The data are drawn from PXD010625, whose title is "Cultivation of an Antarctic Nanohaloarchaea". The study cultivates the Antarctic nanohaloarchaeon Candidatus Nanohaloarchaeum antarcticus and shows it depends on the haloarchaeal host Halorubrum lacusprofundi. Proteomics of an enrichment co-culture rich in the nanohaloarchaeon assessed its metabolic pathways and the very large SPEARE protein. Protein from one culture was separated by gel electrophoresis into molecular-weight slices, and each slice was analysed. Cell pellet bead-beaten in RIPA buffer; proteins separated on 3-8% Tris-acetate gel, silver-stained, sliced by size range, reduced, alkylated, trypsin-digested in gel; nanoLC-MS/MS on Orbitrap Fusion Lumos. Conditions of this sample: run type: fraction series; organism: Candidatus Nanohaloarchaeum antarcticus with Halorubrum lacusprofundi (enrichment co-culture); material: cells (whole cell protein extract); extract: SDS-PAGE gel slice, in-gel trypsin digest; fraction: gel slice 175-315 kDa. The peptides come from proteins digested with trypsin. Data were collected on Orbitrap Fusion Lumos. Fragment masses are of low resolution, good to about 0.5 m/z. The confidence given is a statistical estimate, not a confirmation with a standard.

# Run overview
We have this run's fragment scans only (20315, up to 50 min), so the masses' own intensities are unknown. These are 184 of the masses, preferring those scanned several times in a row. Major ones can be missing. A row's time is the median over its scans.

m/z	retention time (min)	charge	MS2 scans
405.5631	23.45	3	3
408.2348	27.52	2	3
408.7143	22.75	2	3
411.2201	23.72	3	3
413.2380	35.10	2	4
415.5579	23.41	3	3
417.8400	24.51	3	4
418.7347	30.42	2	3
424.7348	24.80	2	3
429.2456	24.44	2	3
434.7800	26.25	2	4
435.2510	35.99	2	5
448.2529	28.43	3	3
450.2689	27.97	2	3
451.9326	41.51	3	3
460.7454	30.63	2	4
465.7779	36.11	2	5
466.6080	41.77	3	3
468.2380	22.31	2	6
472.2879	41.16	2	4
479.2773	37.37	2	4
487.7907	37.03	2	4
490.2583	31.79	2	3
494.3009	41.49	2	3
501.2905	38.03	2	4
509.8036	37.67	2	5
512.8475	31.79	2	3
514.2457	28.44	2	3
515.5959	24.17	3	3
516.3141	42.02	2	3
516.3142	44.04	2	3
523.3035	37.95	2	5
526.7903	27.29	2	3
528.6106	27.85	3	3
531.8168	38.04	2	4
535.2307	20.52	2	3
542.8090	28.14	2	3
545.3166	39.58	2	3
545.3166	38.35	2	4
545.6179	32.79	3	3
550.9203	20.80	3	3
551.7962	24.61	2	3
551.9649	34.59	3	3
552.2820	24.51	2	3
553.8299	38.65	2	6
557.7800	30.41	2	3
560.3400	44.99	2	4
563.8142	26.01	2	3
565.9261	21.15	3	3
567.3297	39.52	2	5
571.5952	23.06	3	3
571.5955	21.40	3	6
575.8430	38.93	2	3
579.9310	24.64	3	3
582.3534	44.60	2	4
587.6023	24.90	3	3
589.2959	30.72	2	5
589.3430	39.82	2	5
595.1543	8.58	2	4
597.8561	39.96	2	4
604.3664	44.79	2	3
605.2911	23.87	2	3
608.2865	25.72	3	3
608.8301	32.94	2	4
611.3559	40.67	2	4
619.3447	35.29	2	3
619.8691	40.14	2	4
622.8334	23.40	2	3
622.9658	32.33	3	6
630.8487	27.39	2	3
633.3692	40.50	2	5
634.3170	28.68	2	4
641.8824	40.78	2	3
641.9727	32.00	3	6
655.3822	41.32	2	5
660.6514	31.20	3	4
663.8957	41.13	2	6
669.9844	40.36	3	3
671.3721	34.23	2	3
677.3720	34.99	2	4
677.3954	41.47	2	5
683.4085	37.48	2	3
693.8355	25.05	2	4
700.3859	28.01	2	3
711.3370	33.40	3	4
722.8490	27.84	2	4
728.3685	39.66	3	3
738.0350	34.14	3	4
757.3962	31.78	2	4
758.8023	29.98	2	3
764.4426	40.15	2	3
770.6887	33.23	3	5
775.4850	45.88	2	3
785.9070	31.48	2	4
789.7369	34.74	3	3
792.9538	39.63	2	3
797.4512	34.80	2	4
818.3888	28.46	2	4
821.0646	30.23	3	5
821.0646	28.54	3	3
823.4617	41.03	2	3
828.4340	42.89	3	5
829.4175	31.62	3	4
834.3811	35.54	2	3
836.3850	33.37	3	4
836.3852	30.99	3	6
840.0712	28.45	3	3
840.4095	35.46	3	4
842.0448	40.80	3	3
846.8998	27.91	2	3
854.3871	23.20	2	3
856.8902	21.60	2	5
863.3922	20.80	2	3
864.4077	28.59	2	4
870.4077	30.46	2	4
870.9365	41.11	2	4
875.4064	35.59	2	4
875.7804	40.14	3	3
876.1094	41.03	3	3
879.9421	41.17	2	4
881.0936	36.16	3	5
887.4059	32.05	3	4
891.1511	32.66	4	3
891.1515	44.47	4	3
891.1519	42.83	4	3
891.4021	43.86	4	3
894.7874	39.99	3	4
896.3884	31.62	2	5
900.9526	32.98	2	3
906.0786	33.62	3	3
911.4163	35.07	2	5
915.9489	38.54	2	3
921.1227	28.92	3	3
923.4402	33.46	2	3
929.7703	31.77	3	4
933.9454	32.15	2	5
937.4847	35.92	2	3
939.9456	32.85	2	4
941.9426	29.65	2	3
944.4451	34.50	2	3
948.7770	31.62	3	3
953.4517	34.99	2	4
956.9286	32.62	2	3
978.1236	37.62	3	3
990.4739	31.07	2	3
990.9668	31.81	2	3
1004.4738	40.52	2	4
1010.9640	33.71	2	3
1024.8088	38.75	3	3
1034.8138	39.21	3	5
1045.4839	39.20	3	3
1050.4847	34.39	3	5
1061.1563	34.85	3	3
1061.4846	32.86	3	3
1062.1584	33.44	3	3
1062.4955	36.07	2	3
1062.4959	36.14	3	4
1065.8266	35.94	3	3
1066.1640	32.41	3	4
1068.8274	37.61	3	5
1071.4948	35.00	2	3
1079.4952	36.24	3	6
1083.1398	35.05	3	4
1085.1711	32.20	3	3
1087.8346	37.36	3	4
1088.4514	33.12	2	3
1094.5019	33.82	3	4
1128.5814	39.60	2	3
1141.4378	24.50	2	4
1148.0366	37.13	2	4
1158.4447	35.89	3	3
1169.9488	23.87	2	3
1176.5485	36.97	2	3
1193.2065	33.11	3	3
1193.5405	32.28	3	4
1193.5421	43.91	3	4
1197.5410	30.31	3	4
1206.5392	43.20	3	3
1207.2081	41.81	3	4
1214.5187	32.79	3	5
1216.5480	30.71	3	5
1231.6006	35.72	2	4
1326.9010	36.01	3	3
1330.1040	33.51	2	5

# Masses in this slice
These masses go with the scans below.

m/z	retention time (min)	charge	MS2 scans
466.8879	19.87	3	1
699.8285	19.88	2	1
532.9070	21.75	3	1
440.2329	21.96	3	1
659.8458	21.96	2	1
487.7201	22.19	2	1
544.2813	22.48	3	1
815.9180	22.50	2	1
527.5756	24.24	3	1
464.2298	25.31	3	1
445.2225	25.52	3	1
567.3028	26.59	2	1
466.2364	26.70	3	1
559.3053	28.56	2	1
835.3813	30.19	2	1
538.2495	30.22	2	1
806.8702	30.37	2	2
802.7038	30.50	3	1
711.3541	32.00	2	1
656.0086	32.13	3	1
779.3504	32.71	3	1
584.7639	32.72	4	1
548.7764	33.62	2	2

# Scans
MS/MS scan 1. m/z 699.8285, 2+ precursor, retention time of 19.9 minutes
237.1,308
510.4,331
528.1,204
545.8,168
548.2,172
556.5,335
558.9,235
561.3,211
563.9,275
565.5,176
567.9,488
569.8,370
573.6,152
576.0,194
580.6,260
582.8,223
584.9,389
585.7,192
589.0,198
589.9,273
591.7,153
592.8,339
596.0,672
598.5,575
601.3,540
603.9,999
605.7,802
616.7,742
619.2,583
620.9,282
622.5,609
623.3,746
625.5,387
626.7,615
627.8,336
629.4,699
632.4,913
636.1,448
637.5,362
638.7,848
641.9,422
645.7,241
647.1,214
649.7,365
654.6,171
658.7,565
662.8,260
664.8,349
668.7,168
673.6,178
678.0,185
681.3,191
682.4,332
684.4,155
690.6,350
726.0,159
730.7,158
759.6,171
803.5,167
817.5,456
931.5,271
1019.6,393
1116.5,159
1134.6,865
Interpretation: TYDSDGKTQEVR, 90%
Peaks accounted for:
y5: 632.4
y7: 817.5
y9: 1019.6
y9^2+: 510.4
y10: 1134.6
y10^2+: 567.9
y11^2+: 649.7
y10-H2O: 1116.5
a2: 237.1
prec-H2O^2+: 690.6

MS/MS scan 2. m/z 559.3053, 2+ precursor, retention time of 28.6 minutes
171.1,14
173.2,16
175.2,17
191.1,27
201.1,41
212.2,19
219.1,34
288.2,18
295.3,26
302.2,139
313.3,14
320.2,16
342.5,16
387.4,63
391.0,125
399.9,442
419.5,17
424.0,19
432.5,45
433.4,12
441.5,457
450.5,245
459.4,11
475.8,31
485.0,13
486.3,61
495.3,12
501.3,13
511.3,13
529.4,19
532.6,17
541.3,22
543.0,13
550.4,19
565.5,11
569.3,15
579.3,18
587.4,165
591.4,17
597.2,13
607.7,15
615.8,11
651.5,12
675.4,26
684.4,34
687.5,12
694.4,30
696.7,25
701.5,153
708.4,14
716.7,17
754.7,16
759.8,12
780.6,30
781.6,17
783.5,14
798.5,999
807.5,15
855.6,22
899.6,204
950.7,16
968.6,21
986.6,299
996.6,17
Interpretation: MSTPADKVLR, 98%
Peaks accounted for:
y3: 387.4
y6: 701.5
y7: 798.5
y7^2+: 399.9
y8: 899.6
y8^2+: 450.5
y9: 986.6
b2: 219.1
y6-NH3: 684.4
y7-H2O: 780.6
y7-H2O^2+: 391.0
y8-H2O^2+: 441.5
y9-H2O: 968.6
b2-H2O: 201.1
b3-H2O: 302.2
a2: 191.1
y7-H2O isotope: 781.6

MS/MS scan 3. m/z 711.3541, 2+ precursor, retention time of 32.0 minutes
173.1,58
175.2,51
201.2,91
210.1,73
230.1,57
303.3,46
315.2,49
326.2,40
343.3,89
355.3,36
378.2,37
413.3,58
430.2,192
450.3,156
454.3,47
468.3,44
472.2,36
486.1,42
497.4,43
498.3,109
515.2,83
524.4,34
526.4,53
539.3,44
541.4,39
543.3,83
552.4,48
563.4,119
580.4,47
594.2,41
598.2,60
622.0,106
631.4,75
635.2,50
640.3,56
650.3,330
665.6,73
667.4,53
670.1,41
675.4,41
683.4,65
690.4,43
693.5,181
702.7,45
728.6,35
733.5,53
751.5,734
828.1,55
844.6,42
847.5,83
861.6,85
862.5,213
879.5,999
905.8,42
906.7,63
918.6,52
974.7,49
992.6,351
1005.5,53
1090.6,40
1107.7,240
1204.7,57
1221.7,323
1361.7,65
Interpretation: AENDLQTSLFQR, 99%
Peaks accounted for:
y1: 175.2
y2: 303.3
y3: 450.3
y4: 563.4
y5: 650.3
y6: 751.5
y7: 879.5
y8: 992.6
y9: 1107.7
y10: 1221.7
b2: 201.2
b3: 315.2
b4: 430.2
b5: 543.3
y6-H2O: 733.5
y7-H2O: 861.6
y7-NH3: 862.5
y8-H2O: 974.7
y9-NH3: 1090.6
y10-NH3: 1204.7
b4-NH3: 413.3
b5-NH3: 526.4
a2: 173.1
a5: 515.2

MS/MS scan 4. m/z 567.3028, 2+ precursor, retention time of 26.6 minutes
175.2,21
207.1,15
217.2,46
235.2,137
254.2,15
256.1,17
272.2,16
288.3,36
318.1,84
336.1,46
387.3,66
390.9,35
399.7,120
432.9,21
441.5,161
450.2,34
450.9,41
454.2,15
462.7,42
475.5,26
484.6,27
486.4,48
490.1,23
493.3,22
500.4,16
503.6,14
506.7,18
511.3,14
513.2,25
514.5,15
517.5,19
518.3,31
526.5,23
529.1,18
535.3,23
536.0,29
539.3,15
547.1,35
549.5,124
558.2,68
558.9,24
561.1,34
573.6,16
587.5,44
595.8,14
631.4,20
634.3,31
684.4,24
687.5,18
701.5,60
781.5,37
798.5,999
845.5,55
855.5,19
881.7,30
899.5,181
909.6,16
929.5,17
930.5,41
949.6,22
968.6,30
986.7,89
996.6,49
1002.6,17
Against scan 2, the neutral mass is about 16.00 Da heavier. Recurring here: that scan's y3, y6, y7, y7^2+, y8 and y9. Shifted by that mass: that scan's b2 to 235.2.
Interpretation: M[+15.9949]STPADKVLR, 99%
Peaks accounted for:
y1: 175.2
y2: 288.3
y3: 387.3
y6: 701.5
y7: 798.5
y7^2+: 399.7
y8: 899.5
y9: 986.7
b2: 235.2
b3: 336.1
y6-NH3: 684.4
y7-NH3: 781.5
y8-H2O: 881.7
y8-H2O^2+: 441.5
y9-H2O: 968.6
b2-H2O: 217.2
b3-H2O: 318.1

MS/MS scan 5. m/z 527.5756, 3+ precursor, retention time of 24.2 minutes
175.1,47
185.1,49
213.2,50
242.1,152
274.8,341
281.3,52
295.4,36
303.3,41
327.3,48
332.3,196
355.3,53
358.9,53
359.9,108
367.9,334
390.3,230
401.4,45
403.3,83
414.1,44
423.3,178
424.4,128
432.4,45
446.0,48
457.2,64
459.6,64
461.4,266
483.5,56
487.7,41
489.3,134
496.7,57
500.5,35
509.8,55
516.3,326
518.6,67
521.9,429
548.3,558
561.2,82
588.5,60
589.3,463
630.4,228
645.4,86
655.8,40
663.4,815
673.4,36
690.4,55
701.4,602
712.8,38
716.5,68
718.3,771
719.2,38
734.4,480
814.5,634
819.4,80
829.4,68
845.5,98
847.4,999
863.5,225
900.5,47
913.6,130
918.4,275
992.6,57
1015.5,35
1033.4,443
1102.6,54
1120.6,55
Interpretation: DRMWEEADSASKR, 98%
Peaks accounted for:
y1: 175.1
y2: 303.3
y3: 390.3
y4: 461.4
y5: 548.3
y5^2+: 274.8
y6: 663.4
y6^2+: 332.3
y7: 734.4
y7^2+: 367.9
y8: 863.5
y8^2+: 432.4
y9: 992.6
y9^2+: 496.7
y12^3+: 489.3
b3: 403.3
b4: 589.3
b5: 718.3
b5^2+: 359.9
b6: 847.4
b7: 918.4
b7^2+: 459.6
b8: 1033.4
b9: 1120.6
b9^2+: 561.2
y6-H2O: 645.4
y8-H2O: 845.5
y8-H2O^2+: 423.3
y9-H2O^2+: 487.7
b6-H2O: 829.4
b8-H2O: 1015.5
prec-H2O^3+: 521.9
b5 isotope: 719.2

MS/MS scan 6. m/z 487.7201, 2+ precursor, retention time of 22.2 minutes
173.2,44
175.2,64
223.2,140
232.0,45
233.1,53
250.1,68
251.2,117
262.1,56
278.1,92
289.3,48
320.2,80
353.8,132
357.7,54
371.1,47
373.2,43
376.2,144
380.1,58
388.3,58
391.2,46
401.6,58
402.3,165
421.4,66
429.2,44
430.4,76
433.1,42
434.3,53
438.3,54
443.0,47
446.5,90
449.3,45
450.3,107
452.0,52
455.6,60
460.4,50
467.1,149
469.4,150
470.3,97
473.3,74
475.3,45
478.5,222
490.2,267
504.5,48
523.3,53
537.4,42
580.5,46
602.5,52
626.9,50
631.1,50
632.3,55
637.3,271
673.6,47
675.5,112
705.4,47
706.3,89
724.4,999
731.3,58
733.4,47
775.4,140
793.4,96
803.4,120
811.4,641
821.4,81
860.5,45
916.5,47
Interpretation: YSSFNSGGR, 99%
Peaks accounted for:
y1: 175.2
y3: 289.3
y4: 376.2
y5: 490.2
y6: 637.3
y7: 724.4
y8: 811.4
b2: 251.2
y7-H2O: 706.3
y7-H2O^2+: 353.8
y8-H2O: 793.4
b2-H2O: 233.1
b3-H2O: 320.2
a2: 223.2

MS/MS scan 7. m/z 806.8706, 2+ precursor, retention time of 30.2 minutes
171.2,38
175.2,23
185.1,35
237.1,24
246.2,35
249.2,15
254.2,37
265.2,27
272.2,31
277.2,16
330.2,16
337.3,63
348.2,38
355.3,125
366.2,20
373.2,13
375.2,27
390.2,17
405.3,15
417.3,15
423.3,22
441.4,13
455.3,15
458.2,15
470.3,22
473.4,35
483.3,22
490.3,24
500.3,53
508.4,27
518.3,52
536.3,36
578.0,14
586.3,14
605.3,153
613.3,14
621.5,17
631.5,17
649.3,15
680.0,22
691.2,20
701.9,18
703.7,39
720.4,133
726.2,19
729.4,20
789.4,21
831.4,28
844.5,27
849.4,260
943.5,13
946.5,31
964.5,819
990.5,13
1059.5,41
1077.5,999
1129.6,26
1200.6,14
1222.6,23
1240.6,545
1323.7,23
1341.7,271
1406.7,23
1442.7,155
Interpretation: GITTYIDEDTEEAR, 99%
Peaks accounted for:
y1: 175.2
y2: 246.2
y3: 375.2
y5: 605.3
y6: 720.4
y7: 849.4
y8: 964.5
y9: 1077.5
y10: 1240.6
y11: 1341.7
y12: 1442.7
b2: 171.2
b3: 272.2
b5: 536.3
y7-H2O: 831.4
y8-H2O: 946.5
y9-H2O: 1059.5
y10-H2O: 1222.6
y11-H2O: 1323.7
b3-H2O: 254.2
b4-H2O: 355.3
b5-H2O: 518.3
b6-H2O: 631.5
b9-H2O: 990.5
a5: 508.4

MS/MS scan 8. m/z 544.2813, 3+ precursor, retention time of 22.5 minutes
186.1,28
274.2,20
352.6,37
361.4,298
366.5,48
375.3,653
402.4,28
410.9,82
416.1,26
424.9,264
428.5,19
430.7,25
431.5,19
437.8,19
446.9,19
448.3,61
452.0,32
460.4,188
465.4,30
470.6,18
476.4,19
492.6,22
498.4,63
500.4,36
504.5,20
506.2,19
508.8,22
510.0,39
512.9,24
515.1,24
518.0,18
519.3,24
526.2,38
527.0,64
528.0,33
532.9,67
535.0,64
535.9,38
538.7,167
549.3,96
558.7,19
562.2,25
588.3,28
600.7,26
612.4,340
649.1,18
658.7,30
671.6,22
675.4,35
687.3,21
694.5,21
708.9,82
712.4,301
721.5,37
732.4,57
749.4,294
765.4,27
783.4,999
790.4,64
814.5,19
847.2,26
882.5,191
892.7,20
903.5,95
Interpretation: RLVENHVAYTGSER, 99%
Peaks accounted for:
y4: 448.3
y5: 549.3
y6: 712.4
y7: 783.4
y8: 882.5
b4: 498.4
b5: 612.4
b6: 749.4
b6^2+: 375.3
b7^2+: 424.9
b8^2+: 460.4
y7-H2O: 765.4
prec-H2O^3+: 538.7

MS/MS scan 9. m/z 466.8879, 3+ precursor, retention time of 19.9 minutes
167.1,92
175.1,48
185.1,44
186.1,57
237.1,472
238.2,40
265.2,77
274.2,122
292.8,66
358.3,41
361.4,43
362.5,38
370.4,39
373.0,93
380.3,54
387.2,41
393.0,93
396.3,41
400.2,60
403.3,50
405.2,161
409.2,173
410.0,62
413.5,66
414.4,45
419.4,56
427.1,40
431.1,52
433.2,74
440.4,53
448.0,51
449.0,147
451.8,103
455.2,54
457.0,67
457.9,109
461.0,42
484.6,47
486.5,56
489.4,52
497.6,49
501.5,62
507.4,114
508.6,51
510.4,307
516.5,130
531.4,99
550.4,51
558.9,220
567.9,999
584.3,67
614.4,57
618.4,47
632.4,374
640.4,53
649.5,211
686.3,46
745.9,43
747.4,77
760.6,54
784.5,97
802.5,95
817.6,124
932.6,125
The same neutral mass as scan 1, at another charge and at about the same time. Recurring here: that scan's y5, y7, y9^2+, y10^2+ and y11^2+.
Interpretation: TYDSDGKTQEVR, 99%
Peaks accounted for:
y1: 175.1
y2: 274.2
y3: 403.3
y4: 531.4
y5: 632.4
y6: 760.6
y7: 817.6
y7^2+: 409.2
y8: 932.6
y9^2+: 510.4
y10^2+: 567.9
y11^2+: 649.5
b2: 265.2
y5-H2O: 614.4
y8-H2O^2+: 457.9
y10-H2O^2+: 558.9
a2: 237.1

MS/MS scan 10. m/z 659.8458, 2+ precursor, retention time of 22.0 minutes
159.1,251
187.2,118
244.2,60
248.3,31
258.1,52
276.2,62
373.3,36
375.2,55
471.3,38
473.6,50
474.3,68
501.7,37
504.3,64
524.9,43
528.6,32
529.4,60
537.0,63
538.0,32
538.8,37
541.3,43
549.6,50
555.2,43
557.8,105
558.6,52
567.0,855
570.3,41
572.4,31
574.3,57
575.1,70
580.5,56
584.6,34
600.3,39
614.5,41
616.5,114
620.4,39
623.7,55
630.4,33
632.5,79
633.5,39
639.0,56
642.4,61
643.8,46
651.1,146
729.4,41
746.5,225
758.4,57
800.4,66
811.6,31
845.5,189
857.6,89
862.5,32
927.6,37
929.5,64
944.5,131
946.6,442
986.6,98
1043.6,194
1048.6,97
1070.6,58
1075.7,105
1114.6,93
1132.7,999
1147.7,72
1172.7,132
Interpretation: SVGETVNKEVEK, 99%
Peaks accounted for:
y2: 276.2
y3: 375.2
y4: 504.3
y5: 632.5
y6: 746.5
y7: 845.5
y8: 946.6
y9: 1075.7
y10: 1132.7
y10^2+: 567.0
y11^2+: 616.5
b2: 187.2
b3: 244.2
b4: 373.3
b5: 474.3
b9: 944.5
b10: 1043.6
b11: 1172.7
y2-H2O: 258.1
y6-NH3: 729.4
y8-NH3: 929.5
y10-H2O: 1114.6
y10-H2O^2+: 557.8
b9-NH3: 927.6
a2: 159.1
prec-H2O^2+: 651.1
y5 isotope: 633.5

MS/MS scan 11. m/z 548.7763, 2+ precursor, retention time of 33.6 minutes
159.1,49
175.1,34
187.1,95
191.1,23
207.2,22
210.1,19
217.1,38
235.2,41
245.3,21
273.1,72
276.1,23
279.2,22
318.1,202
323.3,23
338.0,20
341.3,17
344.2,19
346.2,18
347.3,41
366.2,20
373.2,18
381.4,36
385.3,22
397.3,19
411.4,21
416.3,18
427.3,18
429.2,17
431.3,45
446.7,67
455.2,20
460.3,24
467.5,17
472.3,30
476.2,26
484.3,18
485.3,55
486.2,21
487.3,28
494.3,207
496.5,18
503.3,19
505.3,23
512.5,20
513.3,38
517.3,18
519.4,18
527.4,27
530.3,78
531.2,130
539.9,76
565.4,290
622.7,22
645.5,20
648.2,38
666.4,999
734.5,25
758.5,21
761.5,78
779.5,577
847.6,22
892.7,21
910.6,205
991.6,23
Interpretation: DAMLTAFATR, 99%
Peaks accounted for:
y1: 175.1
y2: 276.1
y3: 347.3
y4: 494.3
y5: 565.4
y6: 666.4
y7: 779.5
y8: 910.6
b2: 187.1
b3: 318.1
b4: 431.3
y7-H2O: 761.5
a2: 159.1
prec-H2O^2+: 539.9

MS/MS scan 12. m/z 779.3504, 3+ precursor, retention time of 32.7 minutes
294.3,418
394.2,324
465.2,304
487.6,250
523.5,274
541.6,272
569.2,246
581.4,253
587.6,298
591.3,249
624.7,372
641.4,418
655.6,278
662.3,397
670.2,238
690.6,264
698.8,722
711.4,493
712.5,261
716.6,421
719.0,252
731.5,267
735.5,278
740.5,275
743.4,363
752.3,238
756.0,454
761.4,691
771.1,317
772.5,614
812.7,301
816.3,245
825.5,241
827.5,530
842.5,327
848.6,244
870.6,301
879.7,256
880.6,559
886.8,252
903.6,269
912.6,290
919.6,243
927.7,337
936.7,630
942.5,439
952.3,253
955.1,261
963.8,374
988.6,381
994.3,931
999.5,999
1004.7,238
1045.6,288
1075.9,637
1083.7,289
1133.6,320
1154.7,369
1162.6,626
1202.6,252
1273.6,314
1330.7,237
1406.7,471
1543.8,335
Interpretation: ADYDLSKHDEYGDDAFTVFK, 99%
Peaks accounted for:
y2: 294.3
y5: 641.4
y7: 827.5
y8: 942.5
y9: 999.5
y10: 1162.6
y12: 1406.7
y13: 1543.8
y13^2+: 772.5
y16^2+: 936.7
y16^3+: 624.7
y17^2+: 994.3
y18^2+: 1075.9
b4: 465.2
b9: 1045.6
b9^2+: 523.5
b14^2+: 812.7
b15^2+: 848.6
b8-H2O: 912.6

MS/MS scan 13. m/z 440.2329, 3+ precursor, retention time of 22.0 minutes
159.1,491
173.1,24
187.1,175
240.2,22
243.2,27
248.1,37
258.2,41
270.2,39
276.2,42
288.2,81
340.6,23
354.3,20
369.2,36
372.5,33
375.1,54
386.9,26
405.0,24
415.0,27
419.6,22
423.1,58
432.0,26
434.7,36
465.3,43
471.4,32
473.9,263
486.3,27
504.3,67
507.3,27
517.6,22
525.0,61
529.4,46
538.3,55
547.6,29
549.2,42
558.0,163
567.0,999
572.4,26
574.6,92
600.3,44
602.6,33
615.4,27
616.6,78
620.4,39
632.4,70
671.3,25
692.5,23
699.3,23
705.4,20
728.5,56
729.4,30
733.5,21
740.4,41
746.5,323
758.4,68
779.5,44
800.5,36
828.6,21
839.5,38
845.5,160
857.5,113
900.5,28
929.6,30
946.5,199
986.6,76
The same neutral mass as scan 10, in a different charge state and at about the same time. Shared peaks include scan 10's b2, y2, y4, y5, y6, y7, y8 and y10^2+.
Interpretation: SVGETVNKEVEK, 99%
Peaks accounted for:
y2: 276.2
y4: 504.3
y5: 632.4
y6: 746.5
y7: 845.5
y8: 946.5
y8^2+: 473.9
y9^2+: 538.3
y10^2+: 567.0
b2: 187.1
y2-H2O: 258.2
y4-H2O: 486.3
y10-H2O^2+: 558.0
a2: 159.1

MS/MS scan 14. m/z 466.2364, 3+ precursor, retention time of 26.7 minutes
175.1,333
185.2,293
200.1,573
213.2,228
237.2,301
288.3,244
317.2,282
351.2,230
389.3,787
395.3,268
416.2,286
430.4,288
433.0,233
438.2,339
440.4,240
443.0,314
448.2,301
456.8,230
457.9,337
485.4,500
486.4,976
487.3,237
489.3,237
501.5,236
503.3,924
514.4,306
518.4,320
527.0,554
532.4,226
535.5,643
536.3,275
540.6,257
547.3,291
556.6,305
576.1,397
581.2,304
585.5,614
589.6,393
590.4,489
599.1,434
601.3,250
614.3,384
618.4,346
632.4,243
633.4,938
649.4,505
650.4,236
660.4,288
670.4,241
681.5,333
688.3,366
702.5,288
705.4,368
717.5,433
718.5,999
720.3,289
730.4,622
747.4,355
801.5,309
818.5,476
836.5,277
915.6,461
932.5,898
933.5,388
Interpretation: no peptide assigned

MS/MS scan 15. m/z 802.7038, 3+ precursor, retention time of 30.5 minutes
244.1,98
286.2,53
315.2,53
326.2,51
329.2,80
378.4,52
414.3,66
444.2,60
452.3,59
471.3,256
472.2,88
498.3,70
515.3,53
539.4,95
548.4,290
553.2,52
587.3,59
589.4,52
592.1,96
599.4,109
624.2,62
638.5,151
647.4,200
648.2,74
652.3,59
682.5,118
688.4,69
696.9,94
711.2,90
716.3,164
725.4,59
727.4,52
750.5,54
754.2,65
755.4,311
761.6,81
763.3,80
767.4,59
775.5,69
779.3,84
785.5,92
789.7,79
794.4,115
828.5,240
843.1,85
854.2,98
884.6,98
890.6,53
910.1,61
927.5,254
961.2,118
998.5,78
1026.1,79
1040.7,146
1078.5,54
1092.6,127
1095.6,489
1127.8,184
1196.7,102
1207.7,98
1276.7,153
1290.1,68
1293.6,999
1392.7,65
Interpretation: ADGLETIEGQVPTPNEPADHC[+57.0215]R, 99%
Peaks accounted for:
y6: 755.4
y6^2+: 378.4
y7: 884.6
y8: 998.5
y9: 1095.6
y10: 1196.7
y11: 1293.6
y12: 1392.7
y12^2+: 696.9
y14^2+: 789.7
y15^2+: 854.2
y17^2+: 961.2
y21^3+: 779.3
y9-NH3: 1078.5
y11-NH3: 1276.7
y11-H2O^2+: 638.5
b7-H2O: 682.5
a4: 329.2
b3 or b5^2+: 244.1
b11-H2O^2+ or y9^2+: 548.4
y11^2+ or b13-H2O^2+: 647.4

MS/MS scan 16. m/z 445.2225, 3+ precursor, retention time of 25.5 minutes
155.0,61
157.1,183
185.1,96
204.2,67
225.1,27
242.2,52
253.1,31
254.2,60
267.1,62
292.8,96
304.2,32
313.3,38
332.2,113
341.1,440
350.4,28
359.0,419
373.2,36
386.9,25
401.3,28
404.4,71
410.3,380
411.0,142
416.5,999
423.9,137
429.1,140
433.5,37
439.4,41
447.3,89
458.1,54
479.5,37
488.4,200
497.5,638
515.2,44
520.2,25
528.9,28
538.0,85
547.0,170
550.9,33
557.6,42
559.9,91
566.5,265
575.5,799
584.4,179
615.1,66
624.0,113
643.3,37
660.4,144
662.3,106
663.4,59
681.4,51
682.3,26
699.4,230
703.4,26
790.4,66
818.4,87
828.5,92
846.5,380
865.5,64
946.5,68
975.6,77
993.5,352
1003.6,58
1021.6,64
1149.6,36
Interpretation: SPGVFFDHDKGK, 99%
Peaks accounted for:
y2: 204.2
y3: 332.2
y4: 447.3
y5: 584.4
y5^2+: 292.8
y6: 699.4
y6^2+: 350.4
y7: 846.5
y7^2+: 423.9
y8: 993.5
y8^2+: 497.5
y9^2+: 547.0
y10: 1149.6
y10^2+: 575.5
y11^2+: 624.0
y11^3+: 416.5
b2: 185.1
b3: 242.2
b4: 341.1
y6-H2O: 681.4
y7-H2O: 828.5
y9-H2O^2+: 538.0
a2: 157.1
b5 or y8-H2O^2+: 488.4
prec-H2O^3+: 439.4
y6-H2O isotope: 682.3

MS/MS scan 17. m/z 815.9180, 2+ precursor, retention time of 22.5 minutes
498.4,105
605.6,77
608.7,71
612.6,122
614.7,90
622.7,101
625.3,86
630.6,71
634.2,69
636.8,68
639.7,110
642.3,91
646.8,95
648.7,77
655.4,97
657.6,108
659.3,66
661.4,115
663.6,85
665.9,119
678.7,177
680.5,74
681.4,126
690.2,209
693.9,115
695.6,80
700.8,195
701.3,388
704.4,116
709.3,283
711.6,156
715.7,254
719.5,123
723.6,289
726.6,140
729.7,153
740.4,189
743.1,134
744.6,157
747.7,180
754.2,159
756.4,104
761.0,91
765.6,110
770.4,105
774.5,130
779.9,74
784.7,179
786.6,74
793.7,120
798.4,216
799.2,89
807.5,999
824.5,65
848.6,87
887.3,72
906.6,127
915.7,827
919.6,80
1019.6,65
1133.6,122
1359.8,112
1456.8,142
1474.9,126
Interpretation: RLVENHVAYTGSER, 99%
Peaks accounted for:
y9: 1019.6
y10: 1133.6
y12^2+: 681.4
y13: 1474.9
b4: 498.4
b7: 848.6
b8: 919.6
b13: 1456.8

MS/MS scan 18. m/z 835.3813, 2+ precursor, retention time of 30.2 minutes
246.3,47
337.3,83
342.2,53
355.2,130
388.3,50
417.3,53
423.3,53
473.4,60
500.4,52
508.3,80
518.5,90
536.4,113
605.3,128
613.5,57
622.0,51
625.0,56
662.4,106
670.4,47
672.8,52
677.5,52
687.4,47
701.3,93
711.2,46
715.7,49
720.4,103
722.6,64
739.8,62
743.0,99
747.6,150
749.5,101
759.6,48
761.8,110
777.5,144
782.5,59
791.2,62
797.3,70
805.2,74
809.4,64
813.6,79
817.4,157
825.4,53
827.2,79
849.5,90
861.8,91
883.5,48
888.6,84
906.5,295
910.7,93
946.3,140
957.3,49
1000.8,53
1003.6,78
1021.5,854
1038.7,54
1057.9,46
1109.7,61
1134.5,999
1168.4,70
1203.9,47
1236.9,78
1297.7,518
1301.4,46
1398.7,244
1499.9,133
Interpretation: GITTYIDED[+57.0215]TEEAR, 40%; else GITTYIDEDTE[+57.0215]EAR, 10%; else GITTYIDEDTEE[+57.0215]AR, 10%; else GITTYIDE[+57.0215]DTEEAR, 10%
Same sequence; the site is what is uncertain.
Fragments explained for the leading candidate:
y2: 246.3
y5: 605.3
y6: 777.5
y7: 906.5
y8: 1021.5
y9: 1134.5
y10: 1297.7
y11: 1398.7
y12: 1499.9
b5: 536.4
y7-H2O: 888.6
y8-H2O: 1003.6
b4-H2O: 355.2
b5-H2O: 518.5
a5: 508.3

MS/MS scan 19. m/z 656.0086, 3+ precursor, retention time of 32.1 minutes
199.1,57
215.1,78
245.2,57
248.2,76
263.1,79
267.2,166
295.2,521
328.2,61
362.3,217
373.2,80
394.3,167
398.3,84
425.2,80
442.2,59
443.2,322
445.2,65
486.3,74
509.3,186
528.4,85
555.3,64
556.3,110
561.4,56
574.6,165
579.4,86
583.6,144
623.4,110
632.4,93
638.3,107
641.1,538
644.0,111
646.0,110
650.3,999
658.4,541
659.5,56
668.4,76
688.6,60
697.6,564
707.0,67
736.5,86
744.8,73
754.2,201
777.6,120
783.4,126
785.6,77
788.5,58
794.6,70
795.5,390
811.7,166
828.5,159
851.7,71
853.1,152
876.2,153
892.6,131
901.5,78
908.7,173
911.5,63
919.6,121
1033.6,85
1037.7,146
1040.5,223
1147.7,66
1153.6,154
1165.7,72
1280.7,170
Interpretation: QSEDLLDQEIHPTVITK, 99%
Peaks accounted for:
y2: 248.2
y5: 561.4
y6: 658.4
y7: 795.5
y7^2+: 398.3
y8: 908.7
y9: 1037.7
y10: 1165.7
y10^2+: 583.6
y11: 1280.7
y11^2+: 641.1
y12^2+: 697.6
y14^2+: 811.7
y15^2+: 876.2
y16^2+: 919.6
y7-H2O: 777.6
y10-H2O: 1147.7
y10-H2O^2+: 574.6
y12-H2O^2+: 688.6
b2-NH3: 199.1
b3-NH3: 328.2
b4-H2O: 442.2
b4-NH3: 443.2
b5-H2O: 555.3
b5-NH3: 556.3
b6-H2O: 668.4
b7-H2O: 783.4
b9-H2O: 1040.5
b10-H2O: 1153.6
b11-H2O^2+: 646.0
y13^2+ or b13^2+: 754.2
prec-H2O^3+: 650.3
y6 isotope: 659.5

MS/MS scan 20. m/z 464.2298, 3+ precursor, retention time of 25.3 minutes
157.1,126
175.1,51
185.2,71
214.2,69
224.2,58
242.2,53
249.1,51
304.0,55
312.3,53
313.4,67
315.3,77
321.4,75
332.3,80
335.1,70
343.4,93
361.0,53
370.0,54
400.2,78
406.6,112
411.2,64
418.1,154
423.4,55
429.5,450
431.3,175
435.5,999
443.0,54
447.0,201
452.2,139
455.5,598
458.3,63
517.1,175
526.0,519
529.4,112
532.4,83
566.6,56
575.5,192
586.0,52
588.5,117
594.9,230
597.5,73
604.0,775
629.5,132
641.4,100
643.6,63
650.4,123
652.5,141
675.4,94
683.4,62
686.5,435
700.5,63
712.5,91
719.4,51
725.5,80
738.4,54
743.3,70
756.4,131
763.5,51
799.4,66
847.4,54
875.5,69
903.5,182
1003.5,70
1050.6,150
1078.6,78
Compared with scan 16, the neutral mass is about 57.02 Da heavier. Shared peaks include that scan's b2, b3 and y3. Shifted by that mass, divided by the ion's charge: scan 16's y5 to 641.4, y5^2+ to 321.4, y6 to 756.4, y7 to 903.5, y7^2+ to 452.2.
Interpretation: SPGVFFDH[+57.0215]DKGK, 80%; else SPGVFFDHD[+57.0215]KGK, 10%
Same sequence; the site is what is uncertain.
Fragments explained for the leading candidate:
y3: 332.3
y5: 641.4
y5^2+: 321.4
y6: 756.4
y7: 903.5
y7^2+: 452.2
y8: 1050.6
y8^2+: 526.0
y9^2+: 575.5
y10^2+: 604.0
y11^2+: 652.5
y11^3+: 435.5
b2: 185.2
b3: 242.2
y3-NH3: 315.3
y6-H2O: 738.4
a2: 157.1
a3: 214.2

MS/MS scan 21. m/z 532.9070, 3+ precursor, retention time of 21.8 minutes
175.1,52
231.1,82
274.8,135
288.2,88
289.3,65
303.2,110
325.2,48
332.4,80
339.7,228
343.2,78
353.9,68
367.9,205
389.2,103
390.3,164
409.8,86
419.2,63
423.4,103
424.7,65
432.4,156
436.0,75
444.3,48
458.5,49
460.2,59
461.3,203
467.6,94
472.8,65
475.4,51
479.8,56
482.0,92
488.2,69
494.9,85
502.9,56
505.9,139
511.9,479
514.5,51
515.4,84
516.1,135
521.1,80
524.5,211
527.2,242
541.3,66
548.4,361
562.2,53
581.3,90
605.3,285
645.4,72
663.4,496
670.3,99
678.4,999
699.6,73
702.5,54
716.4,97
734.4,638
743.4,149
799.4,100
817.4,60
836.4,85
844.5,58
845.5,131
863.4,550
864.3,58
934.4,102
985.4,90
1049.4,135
Relative to scan 5, the neutral mass is about 15.99 Da heavier. The peaks in common include that scan's y1, y2, y3, y4, y5, y5^2+ and y6^2+. Shifted by that mass, divided by the ion's charge: that scan's b3 to 419.2, b4 to 605.3, b7 to 934.4, b7^2+ to 467.6, b8 to 1049.4.
Interpretation: DRM[+15.9949]WEEADSASKR, 99%
Peaks accounted for:
y1: 175.1
y2: 303.2
y3: 390.3
y4: 461.3
y5: 548.4
y5^2+: 274.8
y6^2+: 332.4
y12^3+: 494.9
b3: 419.2
b4: 605.3
b7: 934.4
b7^2+: 467.6
b8: 1049.4
y4-NH3: 444.3
y6-H2O: 645.4
y7^2+ or b5^2+: 367.9
b6-H2O^2+ or y8-H2O^2+: 423.4
y8^2+ or b6^2+: 432.4
y6 or y11^2+: 663.4
y7-H2O or b5-H2O: 716.4
b5 or y7: 734.4
y8-H2O or b6-H2O: 845.5
y8 or b6: 863.4
prec-H2O^3+: 527.2

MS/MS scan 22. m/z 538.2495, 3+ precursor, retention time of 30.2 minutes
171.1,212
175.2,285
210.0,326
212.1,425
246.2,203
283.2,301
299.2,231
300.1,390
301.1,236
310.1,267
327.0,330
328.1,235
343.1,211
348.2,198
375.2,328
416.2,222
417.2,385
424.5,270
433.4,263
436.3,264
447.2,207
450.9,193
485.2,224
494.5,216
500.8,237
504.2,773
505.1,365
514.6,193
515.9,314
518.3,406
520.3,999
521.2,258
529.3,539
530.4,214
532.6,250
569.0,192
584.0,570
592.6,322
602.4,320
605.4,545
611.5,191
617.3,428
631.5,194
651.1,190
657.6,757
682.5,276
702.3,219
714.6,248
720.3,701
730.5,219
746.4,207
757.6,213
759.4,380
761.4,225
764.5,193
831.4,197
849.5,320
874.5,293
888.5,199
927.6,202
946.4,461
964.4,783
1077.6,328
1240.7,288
The same neutral mass as scan 7, at another charge and at about the same time. The peaks in common include scan 7's y2, y3, y5, y6, y7, y8, y9 and y10.
Interpretation: GITTYIDEDTEEAR, 99%
Peaks accounted for:
y1: 175.2
y2: 246.2
y3: 375.2
y4: 504.2
y5: 605.4
y6: 720.3
y7: 849.5
y8: 964.4
y9: 1077.6
y10: 1240.7
b2: 171.1
b7: 764.5
b8^2+: 447.2
y6-H2O: 702.3
b5-H2O: 518.3
b6-H2O: 631.5
b7-H2O: 746.4
prec-H2O^3+: 532.6

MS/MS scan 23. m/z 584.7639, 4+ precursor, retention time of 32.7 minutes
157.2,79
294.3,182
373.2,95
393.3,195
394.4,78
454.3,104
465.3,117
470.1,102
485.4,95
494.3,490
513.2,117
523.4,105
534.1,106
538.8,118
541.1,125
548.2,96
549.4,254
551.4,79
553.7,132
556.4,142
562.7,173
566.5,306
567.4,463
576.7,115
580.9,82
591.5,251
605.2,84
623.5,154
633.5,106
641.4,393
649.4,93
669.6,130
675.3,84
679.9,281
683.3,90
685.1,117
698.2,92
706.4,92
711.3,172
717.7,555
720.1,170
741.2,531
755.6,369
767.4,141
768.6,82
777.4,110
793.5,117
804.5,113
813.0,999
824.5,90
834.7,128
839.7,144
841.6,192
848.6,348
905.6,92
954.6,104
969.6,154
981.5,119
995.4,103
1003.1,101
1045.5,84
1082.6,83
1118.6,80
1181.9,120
The same neutral mass as scan 12, at another charge and at about the same time. Recurring here: scan 12's b4, b9, b9^2+, b14^2+, b15^2+, y2 and y5.
Interpretation: ADYDLSKHDEYGDDAFTVFK, 99%
Peaks accounted for:
y2: 294.3
y3: 393.3
y4: 494.3
y5: 641.4
y18^3+: 717.7
b4: 465.3
b7: 793.5
b9: 1045.5
b9^2+: 523.4
b11^2+: 669.6
b12^2+: 698.2
b13^2+: 755.6
b14^2+: 813.0
b15^2+: 848.6
y9-H2O: 981.5

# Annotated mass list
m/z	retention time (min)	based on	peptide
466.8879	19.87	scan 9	TYDSDGKTQEVR
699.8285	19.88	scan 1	TYDSDGKTQEVR
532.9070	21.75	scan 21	DRM[+15.9949]WEEADSASKR
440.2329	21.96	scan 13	SVGETVNKEVEK
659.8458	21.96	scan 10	SVGETVNKEVEK
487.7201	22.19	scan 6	YSSFNSGGR
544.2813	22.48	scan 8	RLVENHVAYTGSER
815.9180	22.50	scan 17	RLVENHVAYTGSER
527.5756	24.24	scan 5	DRMWEEADSASKR
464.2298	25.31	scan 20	SPGVFFDH[+57.0215]DKGK (site uncertain)
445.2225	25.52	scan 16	SPGVFFDHDKGK
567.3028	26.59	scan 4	M[+15.9949]STPADKVLR
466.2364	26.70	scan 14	unassigned
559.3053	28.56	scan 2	MSTPADKVLR
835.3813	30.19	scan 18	GITTYIDED[+57.0215]TEEAR (only a guess)
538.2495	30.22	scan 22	GITTYIDEDTEEAR
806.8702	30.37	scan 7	GITTYIDEDTEEAR
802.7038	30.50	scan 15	ADGLETIEGQVPTPNEPADHC[+57.0215]R
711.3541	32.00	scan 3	AENDLQTSLFQR
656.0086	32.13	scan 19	QSEDLLDQEIHPTVITK
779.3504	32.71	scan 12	ADYDLSKHDEYGDDAFTVFK
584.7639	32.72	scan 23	ADYDLSKHDEYGDDAFTVFK
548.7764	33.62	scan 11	DAMLTAFATR